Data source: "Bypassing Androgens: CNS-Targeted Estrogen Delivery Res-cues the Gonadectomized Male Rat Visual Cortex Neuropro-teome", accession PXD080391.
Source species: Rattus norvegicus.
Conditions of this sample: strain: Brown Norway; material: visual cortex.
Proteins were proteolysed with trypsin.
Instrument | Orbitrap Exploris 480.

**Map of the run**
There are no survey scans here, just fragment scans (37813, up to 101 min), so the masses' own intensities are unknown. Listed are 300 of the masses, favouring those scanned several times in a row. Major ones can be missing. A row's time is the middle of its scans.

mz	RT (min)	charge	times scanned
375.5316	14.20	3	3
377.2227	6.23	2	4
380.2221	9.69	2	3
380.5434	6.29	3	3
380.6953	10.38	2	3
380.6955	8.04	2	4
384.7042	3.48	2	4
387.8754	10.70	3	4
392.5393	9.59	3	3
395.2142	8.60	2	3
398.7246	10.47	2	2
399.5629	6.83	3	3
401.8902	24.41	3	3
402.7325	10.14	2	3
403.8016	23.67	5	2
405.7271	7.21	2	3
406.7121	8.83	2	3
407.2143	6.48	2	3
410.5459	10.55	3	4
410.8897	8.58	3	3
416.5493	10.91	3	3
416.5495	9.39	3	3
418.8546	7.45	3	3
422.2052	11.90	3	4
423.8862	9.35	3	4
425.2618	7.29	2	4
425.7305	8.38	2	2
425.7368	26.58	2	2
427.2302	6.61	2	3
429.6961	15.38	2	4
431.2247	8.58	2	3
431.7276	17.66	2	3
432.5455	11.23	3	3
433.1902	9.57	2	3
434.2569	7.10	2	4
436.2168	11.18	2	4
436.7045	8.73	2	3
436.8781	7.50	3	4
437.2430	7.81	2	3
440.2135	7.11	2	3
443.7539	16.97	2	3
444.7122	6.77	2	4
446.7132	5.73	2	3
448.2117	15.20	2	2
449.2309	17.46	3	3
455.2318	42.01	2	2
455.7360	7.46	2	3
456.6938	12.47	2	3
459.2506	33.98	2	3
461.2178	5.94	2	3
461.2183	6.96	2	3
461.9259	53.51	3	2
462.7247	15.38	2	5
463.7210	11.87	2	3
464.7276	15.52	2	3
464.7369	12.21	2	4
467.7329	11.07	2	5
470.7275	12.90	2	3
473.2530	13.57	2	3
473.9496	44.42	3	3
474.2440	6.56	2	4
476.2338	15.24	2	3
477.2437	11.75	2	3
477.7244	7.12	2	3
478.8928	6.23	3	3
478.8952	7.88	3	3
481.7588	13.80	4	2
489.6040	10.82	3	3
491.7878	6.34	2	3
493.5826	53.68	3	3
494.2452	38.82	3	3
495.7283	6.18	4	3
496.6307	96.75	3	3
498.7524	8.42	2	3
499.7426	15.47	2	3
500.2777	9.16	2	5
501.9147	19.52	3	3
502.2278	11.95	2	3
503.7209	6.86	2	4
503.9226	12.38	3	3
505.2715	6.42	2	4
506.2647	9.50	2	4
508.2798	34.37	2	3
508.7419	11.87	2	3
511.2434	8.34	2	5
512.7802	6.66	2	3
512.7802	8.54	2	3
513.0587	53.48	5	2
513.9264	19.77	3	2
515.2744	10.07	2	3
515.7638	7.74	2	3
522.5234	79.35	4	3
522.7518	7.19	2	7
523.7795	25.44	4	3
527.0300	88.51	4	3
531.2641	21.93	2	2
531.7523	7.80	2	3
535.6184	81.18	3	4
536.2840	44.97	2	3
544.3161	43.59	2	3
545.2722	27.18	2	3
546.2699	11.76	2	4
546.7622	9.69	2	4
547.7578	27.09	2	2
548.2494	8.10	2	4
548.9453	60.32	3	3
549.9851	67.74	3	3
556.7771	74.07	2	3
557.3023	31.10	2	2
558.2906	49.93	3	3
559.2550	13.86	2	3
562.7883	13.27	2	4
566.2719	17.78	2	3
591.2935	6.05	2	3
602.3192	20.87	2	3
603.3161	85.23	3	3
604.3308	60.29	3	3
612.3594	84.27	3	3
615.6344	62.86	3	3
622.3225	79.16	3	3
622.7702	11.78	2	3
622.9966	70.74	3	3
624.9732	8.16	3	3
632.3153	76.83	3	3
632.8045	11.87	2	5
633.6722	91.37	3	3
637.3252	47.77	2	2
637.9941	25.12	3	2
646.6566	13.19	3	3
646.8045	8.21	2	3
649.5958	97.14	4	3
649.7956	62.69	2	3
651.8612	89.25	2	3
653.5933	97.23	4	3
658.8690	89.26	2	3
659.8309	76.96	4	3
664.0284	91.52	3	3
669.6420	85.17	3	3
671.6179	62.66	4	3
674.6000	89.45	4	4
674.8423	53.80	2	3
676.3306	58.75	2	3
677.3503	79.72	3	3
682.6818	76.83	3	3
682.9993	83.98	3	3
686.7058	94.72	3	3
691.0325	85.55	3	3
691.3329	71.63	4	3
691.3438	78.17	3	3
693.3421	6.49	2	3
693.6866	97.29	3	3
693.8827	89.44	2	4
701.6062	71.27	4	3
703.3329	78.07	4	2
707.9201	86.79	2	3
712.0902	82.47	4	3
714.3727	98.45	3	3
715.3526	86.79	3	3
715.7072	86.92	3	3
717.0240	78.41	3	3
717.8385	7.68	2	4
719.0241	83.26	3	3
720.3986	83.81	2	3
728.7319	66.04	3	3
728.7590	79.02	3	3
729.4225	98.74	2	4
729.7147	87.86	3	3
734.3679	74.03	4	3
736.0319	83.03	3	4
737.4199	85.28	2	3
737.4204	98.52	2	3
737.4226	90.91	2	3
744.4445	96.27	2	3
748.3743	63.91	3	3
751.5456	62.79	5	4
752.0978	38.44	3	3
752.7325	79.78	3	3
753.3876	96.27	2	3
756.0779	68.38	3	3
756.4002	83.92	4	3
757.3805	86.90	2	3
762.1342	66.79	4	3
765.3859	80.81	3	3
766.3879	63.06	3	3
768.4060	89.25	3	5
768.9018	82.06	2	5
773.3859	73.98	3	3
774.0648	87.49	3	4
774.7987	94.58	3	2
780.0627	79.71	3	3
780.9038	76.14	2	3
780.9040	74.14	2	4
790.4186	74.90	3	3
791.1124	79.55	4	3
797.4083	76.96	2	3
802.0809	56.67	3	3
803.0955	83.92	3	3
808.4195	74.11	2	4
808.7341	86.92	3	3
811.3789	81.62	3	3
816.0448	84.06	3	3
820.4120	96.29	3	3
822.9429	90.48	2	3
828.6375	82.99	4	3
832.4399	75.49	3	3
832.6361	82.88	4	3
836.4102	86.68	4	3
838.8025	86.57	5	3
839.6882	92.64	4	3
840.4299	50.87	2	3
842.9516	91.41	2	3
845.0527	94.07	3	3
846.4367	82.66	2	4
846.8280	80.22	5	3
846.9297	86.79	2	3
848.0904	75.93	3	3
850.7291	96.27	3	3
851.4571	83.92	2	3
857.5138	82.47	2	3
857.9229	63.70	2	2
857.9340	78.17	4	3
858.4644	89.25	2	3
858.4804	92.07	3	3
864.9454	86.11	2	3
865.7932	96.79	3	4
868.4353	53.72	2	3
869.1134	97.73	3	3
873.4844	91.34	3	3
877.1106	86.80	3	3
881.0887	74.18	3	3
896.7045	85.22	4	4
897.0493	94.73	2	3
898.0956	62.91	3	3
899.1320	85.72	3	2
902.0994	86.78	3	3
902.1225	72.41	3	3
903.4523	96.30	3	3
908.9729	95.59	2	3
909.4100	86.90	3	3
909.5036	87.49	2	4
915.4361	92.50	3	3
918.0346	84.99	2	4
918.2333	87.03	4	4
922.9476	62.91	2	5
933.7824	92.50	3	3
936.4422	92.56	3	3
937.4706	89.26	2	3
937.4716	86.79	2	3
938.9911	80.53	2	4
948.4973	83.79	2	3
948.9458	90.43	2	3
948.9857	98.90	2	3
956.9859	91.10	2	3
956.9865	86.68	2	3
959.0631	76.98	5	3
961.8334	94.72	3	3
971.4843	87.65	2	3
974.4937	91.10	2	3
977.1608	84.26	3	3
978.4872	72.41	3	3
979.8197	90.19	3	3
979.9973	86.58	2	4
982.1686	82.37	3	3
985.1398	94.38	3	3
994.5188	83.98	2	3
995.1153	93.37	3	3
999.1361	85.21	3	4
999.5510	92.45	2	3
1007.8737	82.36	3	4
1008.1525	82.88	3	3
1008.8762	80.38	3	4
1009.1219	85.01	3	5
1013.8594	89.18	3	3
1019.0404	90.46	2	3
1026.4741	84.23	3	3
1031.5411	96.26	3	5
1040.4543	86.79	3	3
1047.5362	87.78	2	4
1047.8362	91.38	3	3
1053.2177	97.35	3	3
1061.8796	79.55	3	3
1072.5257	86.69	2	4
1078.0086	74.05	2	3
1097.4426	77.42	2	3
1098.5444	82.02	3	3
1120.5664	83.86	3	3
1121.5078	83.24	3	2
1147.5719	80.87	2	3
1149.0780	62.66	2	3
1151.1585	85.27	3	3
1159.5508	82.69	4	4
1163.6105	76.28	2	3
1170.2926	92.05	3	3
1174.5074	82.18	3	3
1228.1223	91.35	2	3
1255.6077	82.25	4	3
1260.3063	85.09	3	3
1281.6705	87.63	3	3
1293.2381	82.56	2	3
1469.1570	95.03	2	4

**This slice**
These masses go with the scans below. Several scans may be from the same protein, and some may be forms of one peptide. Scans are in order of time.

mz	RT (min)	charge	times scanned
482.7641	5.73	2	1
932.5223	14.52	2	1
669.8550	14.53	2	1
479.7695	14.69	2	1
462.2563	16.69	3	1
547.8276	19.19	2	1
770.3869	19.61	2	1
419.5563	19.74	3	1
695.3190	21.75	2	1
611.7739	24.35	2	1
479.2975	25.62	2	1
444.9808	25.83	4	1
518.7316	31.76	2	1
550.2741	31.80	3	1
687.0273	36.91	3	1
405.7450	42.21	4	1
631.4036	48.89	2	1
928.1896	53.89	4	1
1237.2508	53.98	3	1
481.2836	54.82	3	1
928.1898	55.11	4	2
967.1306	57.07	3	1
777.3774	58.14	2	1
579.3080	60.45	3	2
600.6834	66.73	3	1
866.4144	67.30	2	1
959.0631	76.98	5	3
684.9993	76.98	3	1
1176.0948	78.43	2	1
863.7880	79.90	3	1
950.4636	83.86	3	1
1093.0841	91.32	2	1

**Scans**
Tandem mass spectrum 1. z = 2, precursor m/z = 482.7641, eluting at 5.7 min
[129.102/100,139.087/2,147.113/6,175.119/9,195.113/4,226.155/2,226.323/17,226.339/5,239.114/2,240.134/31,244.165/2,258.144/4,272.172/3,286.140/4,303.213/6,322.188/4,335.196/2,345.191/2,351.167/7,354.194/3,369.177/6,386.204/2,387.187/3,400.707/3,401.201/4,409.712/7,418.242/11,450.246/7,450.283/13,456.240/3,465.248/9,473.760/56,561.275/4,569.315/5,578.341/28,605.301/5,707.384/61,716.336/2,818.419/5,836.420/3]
Interpreted peaks: 147.11 (y1) | 303.21 (y2) | 450.28 (y3) | 578.34 (y4) | 707.38 (y5) | 354.19 (y5++) | 418.24 (y6++) | 258.14 (b2) | 387.19 (b3) | 818.42 (b6) | 409.71 (b6++) | 129.10 (y1-H2O) | 345.19 (y5-H2O++) | 240.13 (b2-H2O) | 369.18 (b3-H2O) | 400.71 (b6-H2O++) | 401.20 (b6-NH3++) | 473.76 (prec-H2O++) | 386.20 (int KEQ) | 561.28 (int EQFR)
Putative peptide: EKEQFRK [secure]
Protein: Heterogeneous nuclear ribonucleoproteins A2/B1 (Hnrnpa2b1, A7VJC2)

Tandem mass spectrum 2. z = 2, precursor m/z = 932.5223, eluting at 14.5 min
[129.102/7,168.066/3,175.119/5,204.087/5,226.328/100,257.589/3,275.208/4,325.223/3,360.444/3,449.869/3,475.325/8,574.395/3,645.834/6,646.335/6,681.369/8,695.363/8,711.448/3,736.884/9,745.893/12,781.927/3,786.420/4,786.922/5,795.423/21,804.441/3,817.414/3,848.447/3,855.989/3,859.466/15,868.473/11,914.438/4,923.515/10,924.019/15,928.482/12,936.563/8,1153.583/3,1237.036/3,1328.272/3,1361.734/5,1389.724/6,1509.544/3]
Interpreted peaks: 275.21 (y2) | 475.33 (y4) | 574.40 (y5) | 711.45 (y6) | 936.56 (y9) | 928.48 (b9) | 1153.58 (b12) | 645.83 (b13++) | 1389.72 (b14) | 695.36 (b14++) | 745.89 (b15++) | 795.42 (b16++) | 859.47 (b17++) | 129.10 (y1-H2O) | 736.88 (b15-H2O++) | 786.42 (b16-H2O++) | 786.92 (b16-NH3++) | 1361.73 (a14) | 923.52 (prec-H2O++) | 924.02 (prec-NH3++) | 646.34 (b13++ isotope)
Putative peptide: AVAREESGKPGAHVTVKK [probable]
Protein: Heterogeneous nuclear ribonucleoproteins A2/B1 (Hnrnpa2b1, A7VJC2)

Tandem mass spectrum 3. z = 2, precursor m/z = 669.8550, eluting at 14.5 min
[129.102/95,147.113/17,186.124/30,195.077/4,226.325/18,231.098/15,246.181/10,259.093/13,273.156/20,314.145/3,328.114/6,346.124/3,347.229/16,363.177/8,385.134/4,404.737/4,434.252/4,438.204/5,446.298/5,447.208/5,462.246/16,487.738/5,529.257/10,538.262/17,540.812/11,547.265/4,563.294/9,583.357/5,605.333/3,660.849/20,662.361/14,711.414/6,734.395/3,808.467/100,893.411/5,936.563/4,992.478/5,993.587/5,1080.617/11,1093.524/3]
Interpreted peaks: 147.11 (y1) | 246.18 (y2) | 347.23 (y3) | 446.30 (y4) | 583.36 (y5) | 711.41 (y7) | 808.47 (y8) | 404.74 (y8++) | 936.56 (y9) | 993.59 (y10) | 1080.62 (y11) | 540.81 (y11++) | 605.33 (y12++) | 259.09 (b2) | 346.12 (b3) | 893.41 (b9) | 447.21 (b9++) | 992.48 (b10) | 1093.52 (b11) | 547.27 (b11++) | 129.10 (y1-H2O) | 328.11 (b3-H2O) | 385.13 (b4-H2O) | 438.20 (b9-H2O++) | 487.74 (b10-H2O++) | 538.26 (b11-H2O++) | 231.10 (a2) | 660.85 (prec-H2O++) | 186.12 (int GK) | 273.16 (int SGK) | 363.18 (int PGAH) | 462.25 (int PGAHV) | 563.29 (int PGAHVT)
Putative peptide: EESGKPGAHVTVK [secure]
Protein: Heterogeneous nuclear ribonucleoproteins A2/B1 (Hnrnpa2b1, A7VJC2)

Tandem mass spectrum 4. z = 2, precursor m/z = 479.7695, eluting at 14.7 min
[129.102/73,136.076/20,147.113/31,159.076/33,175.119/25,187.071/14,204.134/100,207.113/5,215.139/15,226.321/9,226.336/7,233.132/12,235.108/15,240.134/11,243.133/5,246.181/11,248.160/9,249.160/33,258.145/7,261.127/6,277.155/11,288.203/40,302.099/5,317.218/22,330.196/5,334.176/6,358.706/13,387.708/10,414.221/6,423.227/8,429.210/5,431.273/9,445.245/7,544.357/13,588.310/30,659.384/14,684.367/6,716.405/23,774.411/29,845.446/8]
Interpreted peaks: 175.12 (y1) | 288.20 (y2) | 588.31 (y5) | 716.41 (y6) | 358.71 (y6++) | 845.45 (y7) | 423.23 (y7++) | 243.13 (b2) | 414.22 (y7-H2O++) | 215.14 (a2) | 429.21 (int KGQD)
Putative peptide: LEKGQDIR [secure]
Protein: Creatine kinase U-type, mitochondrial (Ckmt1, P25809)
Probable second peptide in the scan: DADDLQKR (2+), giving 187.07 (b2) | 302.10 (b3) | 431.27 (y3) | 544.36 (y4) | 659.38 (y5) | 774.41 (y6)

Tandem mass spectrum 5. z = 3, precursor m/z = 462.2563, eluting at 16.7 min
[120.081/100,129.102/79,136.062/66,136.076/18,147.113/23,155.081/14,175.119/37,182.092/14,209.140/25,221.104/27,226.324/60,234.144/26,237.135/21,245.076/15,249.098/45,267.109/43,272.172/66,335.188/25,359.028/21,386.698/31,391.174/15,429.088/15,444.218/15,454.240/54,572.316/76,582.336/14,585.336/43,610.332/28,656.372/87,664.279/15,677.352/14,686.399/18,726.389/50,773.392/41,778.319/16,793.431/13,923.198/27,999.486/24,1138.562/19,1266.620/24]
Interpreted peaks: 147.11 (y1) | 572.32 (y5) | 129.10 (y1-H2O)
Putative peptide: KLVGSEQAPGRDK [uncertain]
Protein: Rab-like protein 6 (Rabl6, A6JT87), if the peptide is right

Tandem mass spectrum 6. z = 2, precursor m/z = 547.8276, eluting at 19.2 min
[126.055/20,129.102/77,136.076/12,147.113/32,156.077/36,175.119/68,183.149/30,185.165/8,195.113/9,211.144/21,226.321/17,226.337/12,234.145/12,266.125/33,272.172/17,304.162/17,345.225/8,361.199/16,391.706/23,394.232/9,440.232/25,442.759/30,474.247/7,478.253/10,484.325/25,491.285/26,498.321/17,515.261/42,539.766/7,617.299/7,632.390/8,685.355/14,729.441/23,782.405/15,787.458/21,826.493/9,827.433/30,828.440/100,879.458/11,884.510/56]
Interpreted peaks: 156.08 (y1) | 478.25 (y4) | 787.46 (y7) | 394.23 (y7++) | 884.51 (y8) | 442.76 (y8++) | 491.29 (y9++) | 211.14 (b2) | 183.15 (a2) | 632.39 (int PLVHGK)
Putative peptide: IPPPLVHGKH [secure]
Protein: Creatine kinase U-type, mitochondrial (Ckmt1, P25809)

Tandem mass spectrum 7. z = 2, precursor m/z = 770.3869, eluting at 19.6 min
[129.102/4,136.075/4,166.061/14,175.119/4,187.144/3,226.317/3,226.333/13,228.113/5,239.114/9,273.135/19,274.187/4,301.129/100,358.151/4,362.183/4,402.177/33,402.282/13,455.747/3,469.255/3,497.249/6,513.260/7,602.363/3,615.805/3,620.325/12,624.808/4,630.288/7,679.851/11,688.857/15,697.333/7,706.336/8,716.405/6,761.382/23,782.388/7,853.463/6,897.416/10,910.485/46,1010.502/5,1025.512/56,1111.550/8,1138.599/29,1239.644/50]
Interpreted peaks: 402.28 (y3) | 602.36 (y5) | 716.41 (y6) | 853.46 (y7) | 910.49 (y8) | 455.75 (y8++) | 1025.51 (y9) | 513.26 (y9++) | 1138.60 (y10) | 1239.64 (y11) | 620.33 (y11++) | 688.86 (y12++) | 301.13 (b2) | 402.18 (b3) | 630.29 (b5) | 697.33 (b12++) | 129.10 (y1-H2O) | 679.85 (y12-H2O++) | 497.25 (b4-H2O) | 273.14 (a2) | 761.38 (prec-H2O++) | 239.11 (int HT) | 136.08 (imm(Y))
Putative peptide: YHTIN[+0.9840]GHNAEVRK [secure]
Protein: Heterogeneous nuclear ribonucleoproteins A2/B1 (Hnrnpa2b1, A7VJC2)

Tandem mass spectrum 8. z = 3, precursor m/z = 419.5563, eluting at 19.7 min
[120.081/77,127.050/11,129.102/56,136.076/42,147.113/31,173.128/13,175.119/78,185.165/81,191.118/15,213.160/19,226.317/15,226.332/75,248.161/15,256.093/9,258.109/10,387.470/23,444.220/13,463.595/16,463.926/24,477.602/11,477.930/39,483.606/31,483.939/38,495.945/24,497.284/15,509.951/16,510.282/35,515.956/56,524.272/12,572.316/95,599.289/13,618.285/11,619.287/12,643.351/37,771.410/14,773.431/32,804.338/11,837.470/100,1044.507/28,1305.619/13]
Interpreted peaks: 147.11 (y1) | 572.32 (y5) | 643.35 (y6) | 771.41 (y7) | 1044.51 (y10) | 213.16 (b2) | 129.10 (y1-H2O) | 185.17 (a2)
Putative peptide: LVGSEQAPGRDK [probable]
Protein: Rab-like protein 6 (Rabl6, A6JT87)

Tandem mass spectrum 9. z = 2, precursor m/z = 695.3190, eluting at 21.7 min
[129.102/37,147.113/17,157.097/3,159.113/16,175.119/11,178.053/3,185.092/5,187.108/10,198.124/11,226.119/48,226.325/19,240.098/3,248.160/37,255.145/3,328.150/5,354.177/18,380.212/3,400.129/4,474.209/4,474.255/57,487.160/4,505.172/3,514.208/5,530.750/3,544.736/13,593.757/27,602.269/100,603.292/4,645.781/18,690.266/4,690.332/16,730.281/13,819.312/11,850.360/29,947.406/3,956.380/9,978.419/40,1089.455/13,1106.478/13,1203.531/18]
Interpreted peaks: 147.11 (y1) | 248.16 (y2) | 474.26 (y4) | 603.29 (y5) | 690.33 (y6) | 850.36 (y7) | 978.42 (y8) | 1106.48 (y9) | 1203.53 (y10) | 602.27 (y10++) | 645.78 (y11++) | 187.11 (b2) | 129.10 (y1-H2O) | 1089.46 (y9-NH3) | 544.74 (y9-H2O++) | 593.76 (y10-NH3++) | 159.11 (a2) | 157.10 (int SP-CO) | 185.09 (int SP) | 198.12 (int PQ-CO) | 226.12 (int PQ) | 328.15 (int PET) | 354.18 (int PQQ) | 505.17 (int QC[+57.0215]SE) | 514.21 (int PQQC[+57.0215]) | 730.28 (int PQQC[+57.0215]SE)
Putative peptide: VSPQQC[+57.0215]SEPETK [secure]
Protein: Rab-like protein 6 (Rabl6, A6JT87)

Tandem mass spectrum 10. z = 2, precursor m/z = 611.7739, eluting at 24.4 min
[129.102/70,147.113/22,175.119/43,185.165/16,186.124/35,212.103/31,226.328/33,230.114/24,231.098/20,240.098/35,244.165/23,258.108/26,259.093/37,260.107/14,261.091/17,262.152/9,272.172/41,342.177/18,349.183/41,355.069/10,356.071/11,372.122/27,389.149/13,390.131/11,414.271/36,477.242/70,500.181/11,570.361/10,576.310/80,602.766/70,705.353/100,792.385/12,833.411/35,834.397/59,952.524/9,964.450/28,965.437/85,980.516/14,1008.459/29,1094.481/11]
Interpreted peaks: 175.12 (y1) | 262.15 (y2) | 349.18 (y3) | 477.24 (y4) | 576.31 (y5) | 705.35 (y6) | 834.40 (y7) | 965.44 (y8) | 1094.48 (y9) | 258.11 (b2) | 389.15 (b3) | 240.10 (b2-H2O) | 372.12 (b3-NH3) | 500.18 (b4-H2O) | 230.11 (a2) | 602.77 (prec-H2O++) | 231.10 (int Q[+0.9840]E-CO) | 259.09 (int Q[+0.9840]E) | 261.09 (int EM) | 390.13 (int EMQ[+0.9840])
Putative peptide: QEMQ[+0.9840]EVQSSR [secure]
Protein: Heterogeneous nuclear ribonucleoproteins A2/B1 (Hnrnpa2b1, A7VJC2)

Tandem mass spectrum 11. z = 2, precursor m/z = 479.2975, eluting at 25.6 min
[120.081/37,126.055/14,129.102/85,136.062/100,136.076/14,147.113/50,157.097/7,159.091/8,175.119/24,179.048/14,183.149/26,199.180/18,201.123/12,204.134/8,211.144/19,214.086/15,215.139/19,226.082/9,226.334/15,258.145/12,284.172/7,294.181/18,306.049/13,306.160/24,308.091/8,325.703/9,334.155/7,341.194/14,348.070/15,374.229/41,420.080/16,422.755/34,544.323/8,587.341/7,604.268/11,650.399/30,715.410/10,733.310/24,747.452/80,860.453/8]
Against scan 6, the neutral mass is about 137.06 Da lighter. Recurring here: that scan's b2. Moved by the same mass, divided by the ion's charge: scan 6's y4 to 341.19 (y3 here), y7 to 650.40 (y6 here), y7++ to 325.70 (y6++ here), y8 to 747.45 (y7 here), y8++ to 374.23 (y7++ here).
Interpreted peaks: 147.11 (y1) | 204.13 (y2) | 341.19 (y3) | 650.40 (y6) | 325.70 (y6++) | 747.45 (y7) | 374.23 (y7++) | 422.76 (y8++) | 211.14 (b2) | 129.10 (y1-H2O) | 183.15 (a2) | 544.32 (int PPLVH)
Putative peptide: IPPPLVHGK [secure]
Protein: Creatine kinase U-type, mitochondrial (Ckmt1, P25809)

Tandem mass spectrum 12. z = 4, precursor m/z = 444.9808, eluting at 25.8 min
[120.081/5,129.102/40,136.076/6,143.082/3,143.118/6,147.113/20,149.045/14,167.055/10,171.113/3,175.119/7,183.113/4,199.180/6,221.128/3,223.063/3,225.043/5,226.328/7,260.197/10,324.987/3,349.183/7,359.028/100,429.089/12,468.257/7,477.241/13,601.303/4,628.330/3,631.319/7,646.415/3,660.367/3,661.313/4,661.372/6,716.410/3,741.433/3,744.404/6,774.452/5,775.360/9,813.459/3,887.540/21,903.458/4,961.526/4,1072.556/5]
Compared with scan 10, the neutral mass is about 554.36 Da heavier. Shared peaks include that scan's y1, y3 and y4.
Interpreted peaks: 175.12 (y1) | 349.18 (y3) | 477.24 (y4) | 813.46 (b7) | 1072.56 (b9) | 601.30 (b10++) | 183.11 (b2-NH3)
Putative peptide: KALSRQEMQEVQSSR [probable]
Protein: Heterogeneous nuclear ribonucleoproteins A2/B1 (Hnrnpa2b1, A7VJC2)

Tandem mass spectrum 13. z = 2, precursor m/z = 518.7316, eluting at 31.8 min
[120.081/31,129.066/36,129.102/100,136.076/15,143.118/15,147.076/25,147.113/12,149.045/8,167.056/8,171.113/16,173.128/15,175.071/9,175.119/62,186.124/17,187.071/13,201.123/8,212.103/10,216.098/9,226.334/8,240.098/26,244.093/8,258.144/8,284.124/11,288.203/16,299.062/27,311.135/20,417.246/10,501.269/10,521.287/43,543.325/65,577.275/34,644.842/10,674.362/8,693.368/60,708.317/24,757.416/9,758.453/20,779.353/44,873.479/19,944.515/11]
Interpreted peaks: 175.12 (y1) | 417.25 (y3) | 577.28 (y4) | 708.32 (y5) | 779.35 (y6) | 240.10 (b2-H2O) | 311.14 (b3-H2O)
Putative peptide: EQAMC[+57.0215]LER [secure]
Protein: Pituitary adenylate cyclase-activating polypeptide type I receptor (Adcyap1r1, P32215)

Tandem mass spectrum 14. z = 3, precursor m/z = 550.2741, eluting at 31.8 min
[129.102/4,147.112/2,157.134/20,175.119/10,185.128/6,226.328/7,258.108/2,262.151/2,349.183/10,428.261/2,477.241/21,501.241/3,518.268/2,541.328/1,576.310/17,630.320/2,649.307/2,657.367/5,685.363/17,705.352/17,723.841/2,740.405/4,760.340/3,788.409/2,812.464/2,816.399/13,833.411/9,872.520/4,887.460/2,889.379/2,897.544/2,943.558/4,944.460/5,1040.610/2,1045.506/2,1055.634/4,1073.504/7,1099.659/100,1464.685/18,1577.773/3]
Relative to scan 12, this peptide measures about 128.09 Da lighter. Shared peaks include that scan's y1, y3 and y4. Shifted by that mass: scan 12's b7 to 685.36 (b6 here), b9 to 944.46 (b8 here).
Interpreted peaks: 175.12 (y1) | 262.15 (y2) | 349.18 (y3) | 477.24 (y4) | 576.31 (y5) | 705.35 (y6) | 833.41 (y7) | 1464.69 (y12) | 1577.77 (y13) | 185.13 (b2) | 428.26 (b4) | 685.36 (b6) | 816.40 (b7) | 944.46 (b8) | 1073.50 (b9) | 723.84 (y12-H2O++) | 157.13 (a2) | 657.37 (a6) | 788.41 (a7) | 1045.51 (a9) | 258.11 (int QE) | 501.24 (int SRQE)
Putative peptide: ALSRQEMQEVQSSR [secure]
Protein: Heterogeneous nuclear ribonucleoproteins A2/B1 (Hnrnpa2b1, A7VJC2)

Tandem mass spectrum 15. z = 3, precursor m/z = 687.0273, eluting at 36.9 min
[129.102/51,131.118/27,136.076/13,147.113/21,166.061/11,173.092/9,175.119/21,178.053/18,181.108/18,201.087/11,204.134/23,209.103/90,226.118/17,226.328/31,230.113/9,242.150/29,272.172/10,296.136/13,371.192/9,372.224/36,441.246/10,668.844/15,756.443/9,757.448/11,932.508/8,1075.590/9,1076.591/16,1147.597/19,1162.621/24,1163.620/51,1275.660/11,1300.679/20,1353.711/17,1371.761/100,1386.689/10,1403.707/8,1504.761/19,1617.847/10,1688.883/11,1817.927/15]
Interpreted peaks: 147.11 (y1) | 204.13 (y2) | 932.51 (y8) | 1147.60 (y10) | 1275.66 (y11) | 1403.71 (y12) | 1504.76 (y13) | 1617.85 (y14) | 1688.88 (y15) | 1817.93 (y16) | 242.15 (b2) | 371.19 (b3) | 129.10 (y1-H2O) | 1386.69 (y12-NH3)
Putative peptide: IQEALTQQSQEQKETLGK [secure]
Protein: Coiled-coil domain-containing protein 91 (Ccdc91, Q6AY97)

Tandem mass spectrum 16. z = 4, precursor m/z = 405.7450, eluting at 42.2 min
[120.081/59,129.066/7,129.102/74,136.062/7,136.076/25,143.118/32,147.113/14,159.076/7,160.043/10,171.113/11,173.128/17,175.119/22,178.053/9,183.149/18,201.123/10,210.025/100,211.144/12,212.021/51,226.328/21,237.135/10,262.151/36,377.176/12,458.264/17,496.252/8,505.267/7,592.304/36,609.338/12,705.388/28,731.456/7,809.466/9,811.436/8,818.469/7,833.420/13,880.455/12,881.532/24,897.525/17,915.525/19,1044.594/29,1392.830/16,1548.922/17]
Interpreted peaks: 175.12 (y1) | 262.15 (y2) | 377.18 (y3) | 505.27 (y4) | 592.30 (y5) | 705.39 (y6) | 818.47 (y7) | 915.53 (y8) | 458.26 (y8++) | 1392.83 (y12) | 1548.92 (y14) | 129.07 (b2)
Putative peptide: AGVHVKLPLLSKDSR [secure]
Protein: Creatine kinase U-type, mitochondrial (Ckmt1, P25809)

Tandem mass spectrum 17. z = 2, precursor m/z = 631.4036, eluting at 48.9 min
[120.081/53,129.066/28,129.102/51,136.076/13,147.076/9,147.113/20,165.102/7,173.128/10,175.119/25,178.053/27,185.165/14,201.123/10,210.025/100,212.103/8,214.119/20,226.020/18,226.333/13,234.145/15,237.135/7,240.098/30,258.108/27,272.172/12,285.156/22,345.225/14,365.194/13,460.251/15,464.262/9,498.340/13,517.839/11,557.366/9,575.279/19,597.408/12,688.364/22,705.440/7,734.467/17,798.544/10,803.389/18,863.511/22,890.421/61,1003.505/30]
Compared with scan 16, this peptide measures about 358.16 Da lighter. Recurring here: scan 16's b2. Moved by the same mass: scan 16's y4 to 147.11 (y1 here), y5 to 234.15 (y2 here), y8 to 557.37 (y5 here).
Interpreted peaks: 147.11 (y1) | 234.15 (y2) | 557.37 (y5) | 798.54 (y7) | 517.84 (y9++) | 129.07 (b2) | 365.19 (b4) | 464.26 (b5) | 705.44 (b7) | 129.10 (y1-H2O)
Putative peptide: AGVHVKLPLLSK [probable]
Protein: Creatine kinase U-type, mitochondrial (Ckmt1, P25809)
Probable second peptide in the scan: EQISDIDDAVR (2+), giving 175.12 (y1) | 258.11 (b2) | 345.23 (y3) | 460.25 (y4) | 575.28 (y5) | 688.36 (y6) | 803.39 (y7) | 890.42 (y8) | 1003.51 (y9)

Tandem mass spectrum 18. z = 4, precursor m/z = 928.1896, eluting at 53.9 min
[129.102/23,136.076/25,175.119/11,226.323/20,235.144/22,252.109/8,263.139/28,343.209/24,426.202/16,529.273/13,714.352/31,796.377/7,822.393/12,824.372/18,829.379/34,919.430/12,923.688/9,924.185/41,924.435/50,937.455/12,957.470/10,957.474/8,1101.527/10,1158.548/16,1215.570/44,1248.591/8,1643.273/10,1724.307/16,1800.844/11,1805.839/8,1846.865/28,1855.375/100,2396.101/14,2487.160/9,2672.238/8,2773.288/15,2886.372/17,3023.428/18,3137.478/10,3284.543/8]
Interpreted peaks: 175.12 (y1) | 343.21 (y3) | 529.27 (y5) | 714.35 (y7) | 829.38 (y8) | 957.47 (y9) | 1101.53 (y11) | 1158.55 (y12) | 1215.57 (y13) | 1800.84 (y20) | 2487.16 (y25) | 2672.24 (y27) | 2773.29 (y28) | 2886.37 (y29) | 3023.43 (y30) | 3137.48 (y31) | 3284.54 (y32) | 1724.31 (y33++) | 1805.84 (y34++) | 263.14 (b2) | 426.20 (b3) | 824.37 (b6) | 937.46 (b7) | 2396.10 (b21) | 235.14 (a2) | 796.38 (a6) | 923.69 (prec-H2O++++) | 1855.38 (prec++) | 252.11 (int NH) | 136.08 (imm(Y))
Putative peptide: VYYFNHITNASQWERPSGGSTVGGGSKN[+0.9840]GQGEPAR [secure]
Protein: Peptidyl-prolyl cis-trans isomerase (Pin1, B0BNL2)

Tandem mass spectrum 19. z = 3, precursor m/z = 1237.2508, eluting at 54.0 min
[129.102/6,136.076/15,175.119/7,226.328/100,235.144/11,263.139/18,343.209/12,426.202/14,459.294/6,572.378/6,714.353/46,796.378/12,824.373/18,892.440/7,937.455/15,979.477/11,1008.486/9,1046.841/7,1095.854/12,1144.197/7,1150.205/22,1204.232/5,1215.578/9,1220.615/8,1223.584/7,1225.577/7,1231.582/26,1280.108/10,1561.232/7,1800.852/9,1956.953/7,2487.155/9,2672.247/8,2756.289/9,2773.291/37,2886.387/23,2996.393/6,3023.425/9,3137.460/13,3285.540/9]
The same neutral mass as scan 18, at another charge and at about the same time. The peaks in common include scan 18's y13, y20, y25, y27, y28, y29, y30 and y31.
Interpreted peaks: 175.12 (y1) | 343.21 (y3) | 714.35 (y7) | 1215.58 (y13) | 1800.85 (y20) | 1956.95 (y21) | 2487.16 (y25) | 2672.25 (y27) | 2773.29 (y28) | 2886.39 (y29) | 3023.43 (y30) | 3137.46 (y31) | 1204.23 (y34+++) | 263.14 (b2) | 426.20 (b3) | 824.37 (b6) | 937.46 (b7) | 1223.58 (b10) | 2996.39 (b28) | 2756.29 (y28-NH3) | 235.14 (a2) | 796.38 (a6) | 1231.58 (prec-NH3+++) | 136.08 (imm(Y))
Putative peptide: VYYFNHITNASQWERPSGGSTVGGGSKN[+0.9840]GQGEPAR [probable]
Protein: Peptidyl-prolyl cis-trans isomerase (Pin1, B0BNL2)

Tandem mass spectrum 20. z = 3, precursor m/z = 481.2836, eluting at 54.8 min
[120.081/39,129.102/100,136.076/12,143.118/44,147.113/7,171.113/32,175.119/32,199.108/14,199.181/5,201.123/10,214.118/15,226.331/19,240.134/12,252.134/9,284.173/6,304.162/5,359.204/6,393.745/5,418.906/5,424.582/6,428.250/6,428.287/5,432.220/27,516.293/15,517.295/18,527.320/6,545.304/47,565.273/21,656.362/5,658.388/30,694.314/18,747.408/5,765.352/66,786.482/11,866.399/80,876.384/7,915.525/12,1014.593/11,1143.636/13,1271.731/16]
Interpreted peaks: 175.12 (y1) | 304.16 (y2) | 432.22 (y3) | 545.30 (y4) | 658.39 (y5) | 786.48 (y6) | 393.75 (y6++) | 915.53 (y7) | 1014.59 (y8) | 1143.64 (y9) | 1271.73 (y10) | 424.58 (y10+++) | 171.11 (b2) | 428.25 (b4) | 527.32 (b5) | 656.36 (b6) | 143.12 (a2)
Putative peptide: GLKEVEKLIQER [secure]
Protein: a variant or close relative of Creatine kinase U-type, mitochondrial (Ckmt1, P25809)

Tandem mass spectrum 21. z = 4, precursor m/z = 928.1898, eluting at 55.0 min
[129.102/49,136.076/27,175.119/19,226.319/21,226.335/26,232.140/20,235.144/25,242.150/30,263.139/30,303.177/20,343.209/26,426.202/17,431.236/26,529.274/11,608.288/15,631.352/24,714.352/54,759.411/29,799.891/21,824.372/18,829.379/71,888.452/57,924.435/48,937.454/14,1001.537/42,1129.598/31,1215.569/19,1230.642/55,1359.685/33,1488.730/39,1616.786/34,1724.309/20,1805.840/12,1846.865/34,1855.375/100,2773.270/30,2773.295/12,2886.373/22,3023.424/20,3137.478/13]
The same neutral mass as scan 19, at another charge. Shared peaks include scan 19's y1, y3, y7, y13, y28, y29, y30 and y31.
Interpreted peaks: 175.12 (y1) | 343.21 (y3) | 529.27 (y5) | 714.35 (y7) | 829.38 (y8) | 1215.57 (y13) | 608.29 (y13++) | 2773.30 (y28) | 2886.37 (y29) | 3023.42 (y30) | 3137.48 (y31) | 1724.31 (y33++) | 1805.84 (y34++) | 263.14 (b2) | 426.20 (b3) | 824.37 (b6) | 937.45 (b7) | 235.14 (a2) | 1855.38 (prec++) | 136.08 (imm(Y))
Putative peptide: VYYFNHITNASQWERPSGGSTVGGGSKN[+0.9840]GQGEPAR [probable]
Protein: Peptidyl-prolyl cis-trans isomerase (Pin1, B0BNL2)

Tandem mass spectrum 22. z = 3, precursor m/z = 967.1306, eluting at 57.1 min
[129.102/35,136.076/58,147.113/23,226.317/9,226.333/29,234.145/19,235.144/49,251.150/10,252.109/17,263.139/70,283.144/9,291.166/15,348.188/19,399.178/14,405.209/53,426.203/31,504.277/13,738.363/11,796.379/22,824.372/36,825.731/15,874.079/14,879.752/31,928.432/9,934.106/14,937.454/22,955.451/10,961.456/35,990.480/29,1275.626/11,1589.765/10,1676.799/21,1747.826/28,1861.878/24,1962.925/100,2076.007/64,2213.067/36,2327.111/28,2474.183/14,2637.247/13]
Relative to scan 18, the neutral mass is about 810.36 Da lighter. The peaks in common include that scan's b2, b3, b6 and b7. Shifted by that mass: scan 18's y9 to 147.11 (y1 here), y11 to 291.17 (y3 here), y12 to 348.19 (y4 here), y13 to 405.21 (y5 here), y20 to 990.48 (y12 here).
Interpreted peaks: 147.11 (y1) | 234.15 (y2) | 291.17 (y3) | 348.19 (y4) | 405.21 (y5) | 504.28 (y6) | 990.48 (y12) | 1275.63 (y14) | 1589.77 (y16) | 1676.80 (y17) | 1747.83 (y18) | 1861.88 (y19) | 1962.93 (y20) | 2076.01 (y21) | 2213.07 (y22) | 2327.11 (y23) | 2474.18 (y24) | 2637.25 (y25) | 879.75 (y25+++) | 934.11 (y26+++) | 263.14 (b2) | 426.20 (b3) | 824.37 (b6) | 937.45 (b7) | 955.45 (b15++) | 129.10 (y1-H2O) | 235.14 (a2) | 796.38 (a6) | 961.46 (prec-NH3+++) | 251.15 (int HI) | 252.11 (int NH) | 399.18 (int FNH) | 136.08 (imm(Y))
Putative peptide: VYYFNHITNASQWERPSGGSTVGGGSK [secure]
Protein: Peptidyl-prolyl cis-trans isomerase (Pin1, B0BNL2)

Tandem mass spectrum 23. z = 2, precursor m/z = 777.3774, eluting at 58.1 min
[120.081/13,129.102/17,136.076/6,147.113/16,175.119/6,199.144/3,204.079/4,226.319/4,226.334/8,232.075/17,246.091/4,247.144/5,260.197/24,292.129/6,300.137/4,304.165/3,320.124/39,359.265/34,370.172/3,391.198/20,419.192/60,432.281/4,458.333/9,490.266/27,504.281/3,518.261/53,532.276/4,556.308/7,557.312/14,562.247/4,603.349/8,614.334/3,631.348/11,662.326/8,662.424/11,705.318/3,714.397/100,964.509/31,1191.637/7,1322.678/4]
Interpreted peaks: 147.11 (y1) | 260.20 (y2) | 432.28 (y4) | 964.51 (y9) | 1191.64 (y12) | 1322.68 (y13) | 232.08 (b2) | 129.10 (y1-H2O) | 204.08 (a2) | 136.08 (imm(Y))
Putative peptide: AC[+57.0215]MGGLPSNAYTAIK [probable]
Protein: Cathepsin F (Ctsf, Q499S6)

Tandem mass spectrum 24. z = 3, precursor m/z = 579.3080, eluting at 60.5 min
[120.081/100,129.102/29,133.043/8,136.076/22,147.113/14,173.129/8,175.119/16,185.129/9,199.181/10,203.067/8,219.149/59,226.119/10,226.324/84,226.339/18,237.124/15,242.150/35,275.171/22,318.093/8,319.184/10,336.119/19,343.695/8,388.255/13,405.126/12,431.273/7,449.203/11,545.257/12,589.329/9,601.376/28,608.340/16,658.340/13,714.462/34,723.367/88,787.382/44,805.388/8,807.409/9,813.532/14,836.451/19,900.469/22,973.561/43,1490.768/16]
Interpreted peaks: 147.11 (y1) | 275.17 (y2) | 388.26 (y3) | 608.34 (y5) | 723.37 (y6) | 836.45 (y7) | 545.26 (b5) | 658.34 (b6) | 787.38 (b7) | 900.47 (b8) | 129.10 (y1-H2O) | 336.12 (int N[+0.9840]GY) | 449.20 (int IN[+0.9840]GY) | 136.08 (imm(Y))
Putative peptide: SKEEALELIN[+0.9840]GYIQK [secure]
Protein: Peptidyl-prolyl cis-trans isomerase (Pin1, B0BNL2)

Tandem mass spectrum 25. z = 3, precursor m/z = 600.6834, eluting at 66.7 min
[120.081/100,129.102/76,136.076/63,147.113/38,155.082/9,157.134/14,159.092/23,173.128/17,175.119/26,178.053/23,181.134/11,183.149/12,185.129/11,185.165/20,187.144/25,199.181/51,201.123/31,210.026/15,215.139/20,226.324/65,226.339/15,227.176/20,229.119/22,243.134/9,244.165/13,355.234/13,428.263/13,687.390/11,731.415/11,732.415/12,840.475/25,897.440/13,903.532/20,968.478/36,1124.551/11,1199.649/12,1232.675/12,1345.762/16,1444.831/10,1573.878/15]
Interpreted peaks: 147.11 (y1) | 1232.68 (y10) | 1345.76 (y11) | 1444.83 (y12) | 1573.88 (y13) | 227.18 (b2) | 129.10 (y1-H2O) | 199.18 (a2)
Putative peptide: LLEVLDTEKELLKEK [probable]
Protein: Coiled-coil domain-containing protein 91 (Ccdc91, Q6AY97)

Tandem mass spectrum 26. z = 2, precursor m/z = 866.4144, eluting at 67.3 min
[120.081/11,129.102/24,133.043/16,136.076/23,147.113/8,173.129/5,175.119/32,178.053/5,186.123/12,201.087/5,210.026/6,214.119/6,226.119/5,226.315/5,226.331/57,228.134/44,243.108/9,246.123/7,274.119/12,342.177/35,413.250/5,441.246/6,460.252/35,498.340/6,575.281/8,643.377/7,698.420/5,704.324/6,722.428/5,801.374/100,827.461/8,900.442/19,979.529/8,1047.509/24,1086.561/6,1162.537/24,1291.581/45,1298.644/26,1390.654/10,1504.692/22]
Interpreted peaks: 175.12 (y1) | 460.25 (y4) | 575.28 (y5) | 704.32 (y6) | 801.37 (y7) | 900.44 (y8) | 1047.51 (y9) | 1162.54 (y10) | 1291.58 (y11) | 1390.65 (y12) | 1504.69 (y13) | 228.13 (b2) | 342.18 (b3) | 441.25 (b4) | 413.25 (a4) | 186.12 (int NV-CO) | 214.12 (int NV) | 243.11 (int QN) | 120.08 (imm(F))
Putative peptide: VQNVEDFVPEDGLDR [secure]
Protein: Rab-like protein 6 (Rabl6, A6JT87)
Probable second peptide in the scan: SWC[+57.0215]PDC[+57.0215]VEAEPIIR (2+), giving 274.12 (b2) | 498.34 (y4) | 698.42 (y6) | 827.46 (y7) | 1086.56 (y9) | 1298.64 (y11)

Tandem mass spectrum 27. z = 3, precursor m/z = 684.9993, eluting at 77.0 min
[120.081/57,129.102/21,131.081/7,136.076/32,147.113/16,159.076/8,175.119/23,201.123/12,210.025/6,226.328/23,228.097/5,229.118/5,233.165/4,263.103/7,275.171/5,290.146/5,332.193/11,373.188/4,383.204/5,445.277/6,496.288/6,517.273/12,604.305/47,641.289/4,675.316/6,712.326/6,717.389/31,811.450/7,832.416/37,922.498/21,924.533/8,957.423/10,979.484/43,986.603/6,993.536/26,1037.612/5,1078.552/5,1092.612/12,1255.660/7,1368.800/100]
Interpreted peaks: 175.12 (y1) | 290.15 (y2) | 517.27 (y4) | 604.31 (y5) | 717.39 (y6) | 832.42 (y7) | 979.48 (y8) | 1078.55 (y9) | 159.08 (b2) | 641.29 (b8-H2O) | 712.33 (b9-H2O) | 957.42 (b12-H2O) | 131.08 (a2) | 201.12 (int IS) | 229.12 (int DI) | 263.10 (int FD) | 120.08 (imm(F))
Putative peptide: GTGGVDTAATGSVFDISNLDR [probable]
Protein: a variant or close relative of Creatine kinase U-type, mitochondrial (Ckmt1, P25809)

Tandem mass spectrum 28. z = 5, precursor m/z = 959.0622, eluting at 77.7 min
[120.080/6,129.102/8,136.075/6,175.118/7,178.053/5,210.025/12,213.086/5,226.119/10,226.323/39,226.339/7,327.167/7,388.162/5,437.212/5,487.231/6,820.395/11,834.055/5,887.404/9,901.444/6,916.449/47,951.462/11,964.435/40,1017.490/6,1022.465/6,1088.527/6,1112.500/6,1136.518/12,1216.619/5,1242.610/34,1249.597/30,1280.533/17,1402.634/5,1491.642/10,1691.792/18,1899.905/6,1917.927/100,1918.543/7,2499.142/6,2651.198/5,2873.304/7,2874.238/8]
Interpreted peaks: no assignments
Putative peptide: no reliable match

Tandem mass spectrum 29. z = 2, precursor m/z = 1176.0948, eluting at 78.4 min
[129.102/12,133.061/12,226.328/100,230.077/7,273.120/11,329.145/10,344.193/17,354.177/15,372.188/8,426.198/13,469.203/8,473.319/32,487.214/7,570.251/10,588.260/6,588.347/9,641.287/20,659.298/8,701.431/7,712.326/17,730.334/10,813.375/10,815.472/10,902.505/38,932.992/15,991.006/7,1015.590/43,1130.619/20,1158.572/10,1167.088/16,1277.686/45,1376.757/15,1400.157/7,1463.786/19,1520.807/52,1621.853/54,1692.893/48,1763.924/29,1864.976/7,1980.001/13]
Against scan 27, this peptide measures about 298.20 Da heavier. Moved by the same mass: that scan's y1 to 473.32 (y4 here), y2 to 588.35 (y5 here), y4 to 815.47 (y7 here), y5 to 902.51 (y8 here), y6 to 1015.59 (y9 here).
Interpreted peaks: 473.32 (y4) | 588.35 (y5) | 701.43 (y6) | 815.47 (y7) | 902.51 (y8) | 1015.59 (y9) | 1130.62 (y10) | 1277.69 (y11) | 1376.76 (y12) | 1463.79 (y13) | 1520.81 (y14) | 1621.85 (y15) | 1692.89 (y16) | 1763.92 (y17) | 1864.98 (y18) | 932.99 (y18++) | 1980.00 (y19) | 273.12 (b4) | 372.19 (b5) | 487.21 (b6) | 588.26 (b7) | 659.30 (b8) | 730.33 (b9) | 129.10 (y1-H2O) | 354.18 (b5-H2O) | 469.20 (b6-H2O) | 570.25 (b7-H2O) | 641.29 (b8-H2O) | 712.33 (b9-H2O) | 813.38 (b10-H2O) | 344.19 (a5) | 1167.09 (prec-H2O++) | 329.15 (int GGVD)
Putative peptide: GTGGVDTAATGSVFDISNLDRLGK [secure]
Protein: a variant or close relative of Creatine kinase U-type, mitochondrial (Ckmt1, P25809)

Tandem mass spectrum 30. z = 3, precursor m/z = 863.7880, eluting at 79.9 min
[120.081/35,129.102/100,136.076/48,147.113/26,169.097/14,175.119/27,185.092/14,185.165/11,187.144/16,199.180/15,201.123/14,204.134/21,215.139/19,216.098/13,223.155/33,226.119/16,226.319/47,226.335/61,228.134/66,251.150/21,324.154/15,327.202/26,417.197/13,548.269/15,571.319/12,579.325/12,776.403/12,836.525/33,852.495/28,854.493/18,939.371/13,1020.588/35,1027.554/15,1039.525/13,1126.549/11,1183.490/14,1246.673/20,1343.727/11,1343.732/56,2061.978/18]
Interpreted peaks: 175.12 (y1) | 571.32 (y5) | 852.50 (y8) | 1020.59 (y10) | 1246.67 (y12) | 1343.73 (y13) | 324.15 (int PPE) | 120.08 (imm(F))
Putative peptide: LFGTSPAAEATISPPEPAPALEAPVR [uncertain]
Protein: Rab-like protein 6 (Rabl6, A6JT87), if the peptide is right

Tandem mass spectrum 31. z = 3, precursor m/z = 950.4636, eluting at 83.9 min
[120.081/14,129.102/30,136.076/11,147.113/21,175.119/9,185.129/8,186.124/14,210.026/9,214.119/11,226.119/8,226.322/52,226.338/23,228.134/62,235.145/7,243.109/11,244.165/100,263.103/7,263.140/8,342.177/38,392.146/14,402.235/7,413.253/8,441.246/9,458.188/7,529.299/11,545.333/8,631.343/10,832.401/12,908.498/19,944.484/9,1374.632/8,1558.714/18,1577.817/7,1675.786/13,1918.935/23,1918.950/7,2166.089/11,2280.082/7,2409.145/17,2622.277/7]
Compared with scan 26, the neutral mass is about 1117.55 Da heavier. Shared peaks include scan 26's b2, b3 and b4. Moved by the same mass: scan 26's y4 to 1577.82 (y14 here), y7 to 1918.94 (y17 here), y11 to 2409.15 (y21 here), y13 to 2622.28 (y23 here).
Interpreted peaks: 147.11 (y1) | 244.17 (y2) | 545.33 (y5) | 1577.82 (y14) | 1918.94 (y17) | 2409.15 (y21) | 2622.28 (y23) | 228.13 (b2) | 342.18 (b3) | 441.25 (b4) | 129.10 (y1-H2O) | 413.25 (a4) | 186.12 (int NV-CO) | 214.12 (int NV) | 243.11 (int QN) | 263.10 (int DF) | 392.15 (int EDF) | 458.19 (int NVED) | 120.08 (imm(F))
Putative peptide: VQNVEDFVPEDGLDRSFLEDTTVPK [probable]
Protein: Rab-like protein 6 (Rabl6, A6JT87)

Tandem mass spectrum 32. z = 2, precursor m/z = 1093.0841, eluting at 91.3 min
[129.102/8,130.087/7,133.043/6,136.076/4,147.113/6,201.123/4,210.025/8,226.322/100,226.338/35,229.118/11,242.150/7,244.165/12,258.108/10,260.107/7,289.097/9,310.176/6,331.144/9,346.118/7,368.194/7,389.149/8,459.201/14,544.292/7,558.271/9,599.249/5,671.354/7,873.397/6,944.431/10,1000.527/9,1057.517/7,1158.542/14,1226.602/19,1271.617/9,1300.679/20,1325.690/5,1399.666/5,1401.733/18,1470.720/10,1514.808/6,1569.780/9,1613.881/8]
Interpreted peaks: 147.11 (y1) | 244.17 (y2) | 1300.68 (y12) | 1401.73 (y13) | 1514.81 (y14) | 1613.88 (y15) | 331.14 (b3) | 459.20 (b4) | 671.35 (b6) | 129.10 (y1-H2O) | 130.09 (y1-NH3) | 258.11 (int EGA) | 346.12 (int GC[+57.0215]Q) | 133.04 (imm(C(cam)))
Putative peptide: LGC[+57.0215]QIVLTPELEGAEFALPK [probable]
Protein: Ferredoxin-2, mitochondrial (Fdx2, A6JNN6)
Probable second peptide in the scan: EVMQEVAQLSQFDEELYK (2+), giving 229.12 (b2) | 310.18 (y2) | 1271.62 (y10) | 1399.67 (y11) | 1470.72 (y12) | 1569.78 (y13)

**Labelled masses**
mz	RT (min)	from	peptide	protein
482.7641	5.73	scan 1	EKEQFRK	Hnrnpa2b1
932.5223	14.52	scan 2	AVAREESGKPGAHVTVKK	Hnrnpa2b1
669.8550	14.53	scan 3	EESGKPGAHVTVK	Hnrnpa2b1
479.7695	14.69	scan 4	LEKGQDIR	Ckmt1
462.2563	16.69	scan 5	KLVGSEQAPGRDK (uncertain)	Rabl6, if the peptide is right
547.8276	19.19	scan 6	IPPPLVHGKH	Ckmt1
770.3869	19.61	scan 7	YHTIN[+0.9840]GHNAEVRK	Hnrnpa2b1
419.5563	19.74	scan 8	LVGSEQAPGRDK	Rabl6
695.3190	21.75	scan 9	VSPQQC[+57.0215]SEPETK	Rabl6
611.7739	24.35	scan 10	QEMQ[+0.9840]EVQSSR	Hnrnpa2b1
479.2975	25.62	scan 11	IPPPLVHGK	Ckmt1
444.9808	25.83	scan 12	KALSRQEMQEVQSSR	Hnrnpa2b1
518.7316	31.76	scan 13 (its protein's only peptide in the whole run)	EQAMC[+57.0215]LER	Adcyap1r1 (rests on one peptide)
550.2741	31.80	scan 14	ALSRQEMQEVQSSR	Hnrnpa2b1
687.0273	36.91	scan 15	IQEALTQQSQEQKETLGK	Ccdc91
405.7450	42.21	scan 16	AGVHVKLPLLSKDSR	Ckmt1
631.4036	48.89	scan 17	AGVHVKLPLLSK	Ckmt1
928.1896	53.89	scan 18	VYYFNHITNASQWERPSGGSTVGGGSKN[+0.9840]GQGEPAR	Pin1
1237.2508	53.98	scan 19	VYYFNHITNASQWERPSGGSTVGGGSKN[+0.9840]GQGEPAR	Pin1
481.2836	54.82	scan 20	GLKEVEKLIQER	a variant or close relative of Ckmt1
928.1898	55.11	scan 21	VYYFNHITNASQWERPSGGSTVGGGSKN[+0.9840]GQGEPAR	Pin1
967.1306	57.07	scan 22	VYYFNHITNASQWERPSGGSTVGGGSK	Pin1
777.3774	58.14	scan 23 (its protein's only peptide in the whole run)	AC[+57.0215]MGGLPSNAYTAIK	Ctsf (rests on one peptide)
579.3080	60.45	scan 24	SKEEALELIN[+0.9840]GYIQK	Pin1
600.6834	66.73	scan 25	LLEVLDTEKELLKEK	Ccdc91
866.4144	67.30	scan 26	VQNVEDFVPEDGLDR	Rabl6
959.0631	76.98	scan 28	unknown	-
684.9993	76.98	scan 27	GTGGVDTAATGSVFDISNLDR	a variant or close relative of Ckmt1
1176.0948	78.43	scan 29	GTGGVDTAATGSVFDISNLDRLGK	a variant or close relative of Ckmt1
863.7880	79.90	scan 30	LFGTSPAAEATISPPEPAPALEAPVR (uncertain)	Rabl6, if the peptide is right
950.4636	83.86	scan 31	VQNVEDFVPEDGLDRSFLEDTTVPK	Rabl6
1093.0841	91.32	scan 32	LGC[+57.0215]QIVLTPELEGAEFALPK	Fdx2

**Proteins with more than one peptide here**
- Scans 1, 2, 3, 7, 10, 12 and 14: 7 peptides of Heterogeneous nuclear ribonucleoproteins A2/B1 (Hnrnpa2b1, A7VJC2). These scans cover residues 16-22, 96-113 and 174-200 of its 353 residues.
- Scans 4, 6, 11, 16, 17, 20, 27 and 29: 8 peptides of Creatine kinase U-type, mitochondrial (Ckmt1, P25809) or of its close relatives.
- Scans 8, 9, 26 and 31: 4 peptides of Rab-like protein 6 (Rabl6, A6JT87). These scans cover residues 8-19, 391-415 and 488-499 of its 731 residues. Scans 5 and 30 may belong here too.
- Scans 15 and 25: 2 peptides of Coiled-coil domain-containing protein 91 (Ccdc91, Q6AY97). These scans cover residues 259-291 of its 442 residues.
- Scans 18, 19, 21, 22 and 24: 3 peptides of Peptidyl-prolyl cis-trans isomerase (Pin1, B0BNL2). These scans cover residues 22-56 and 83-97 of its 165 residues.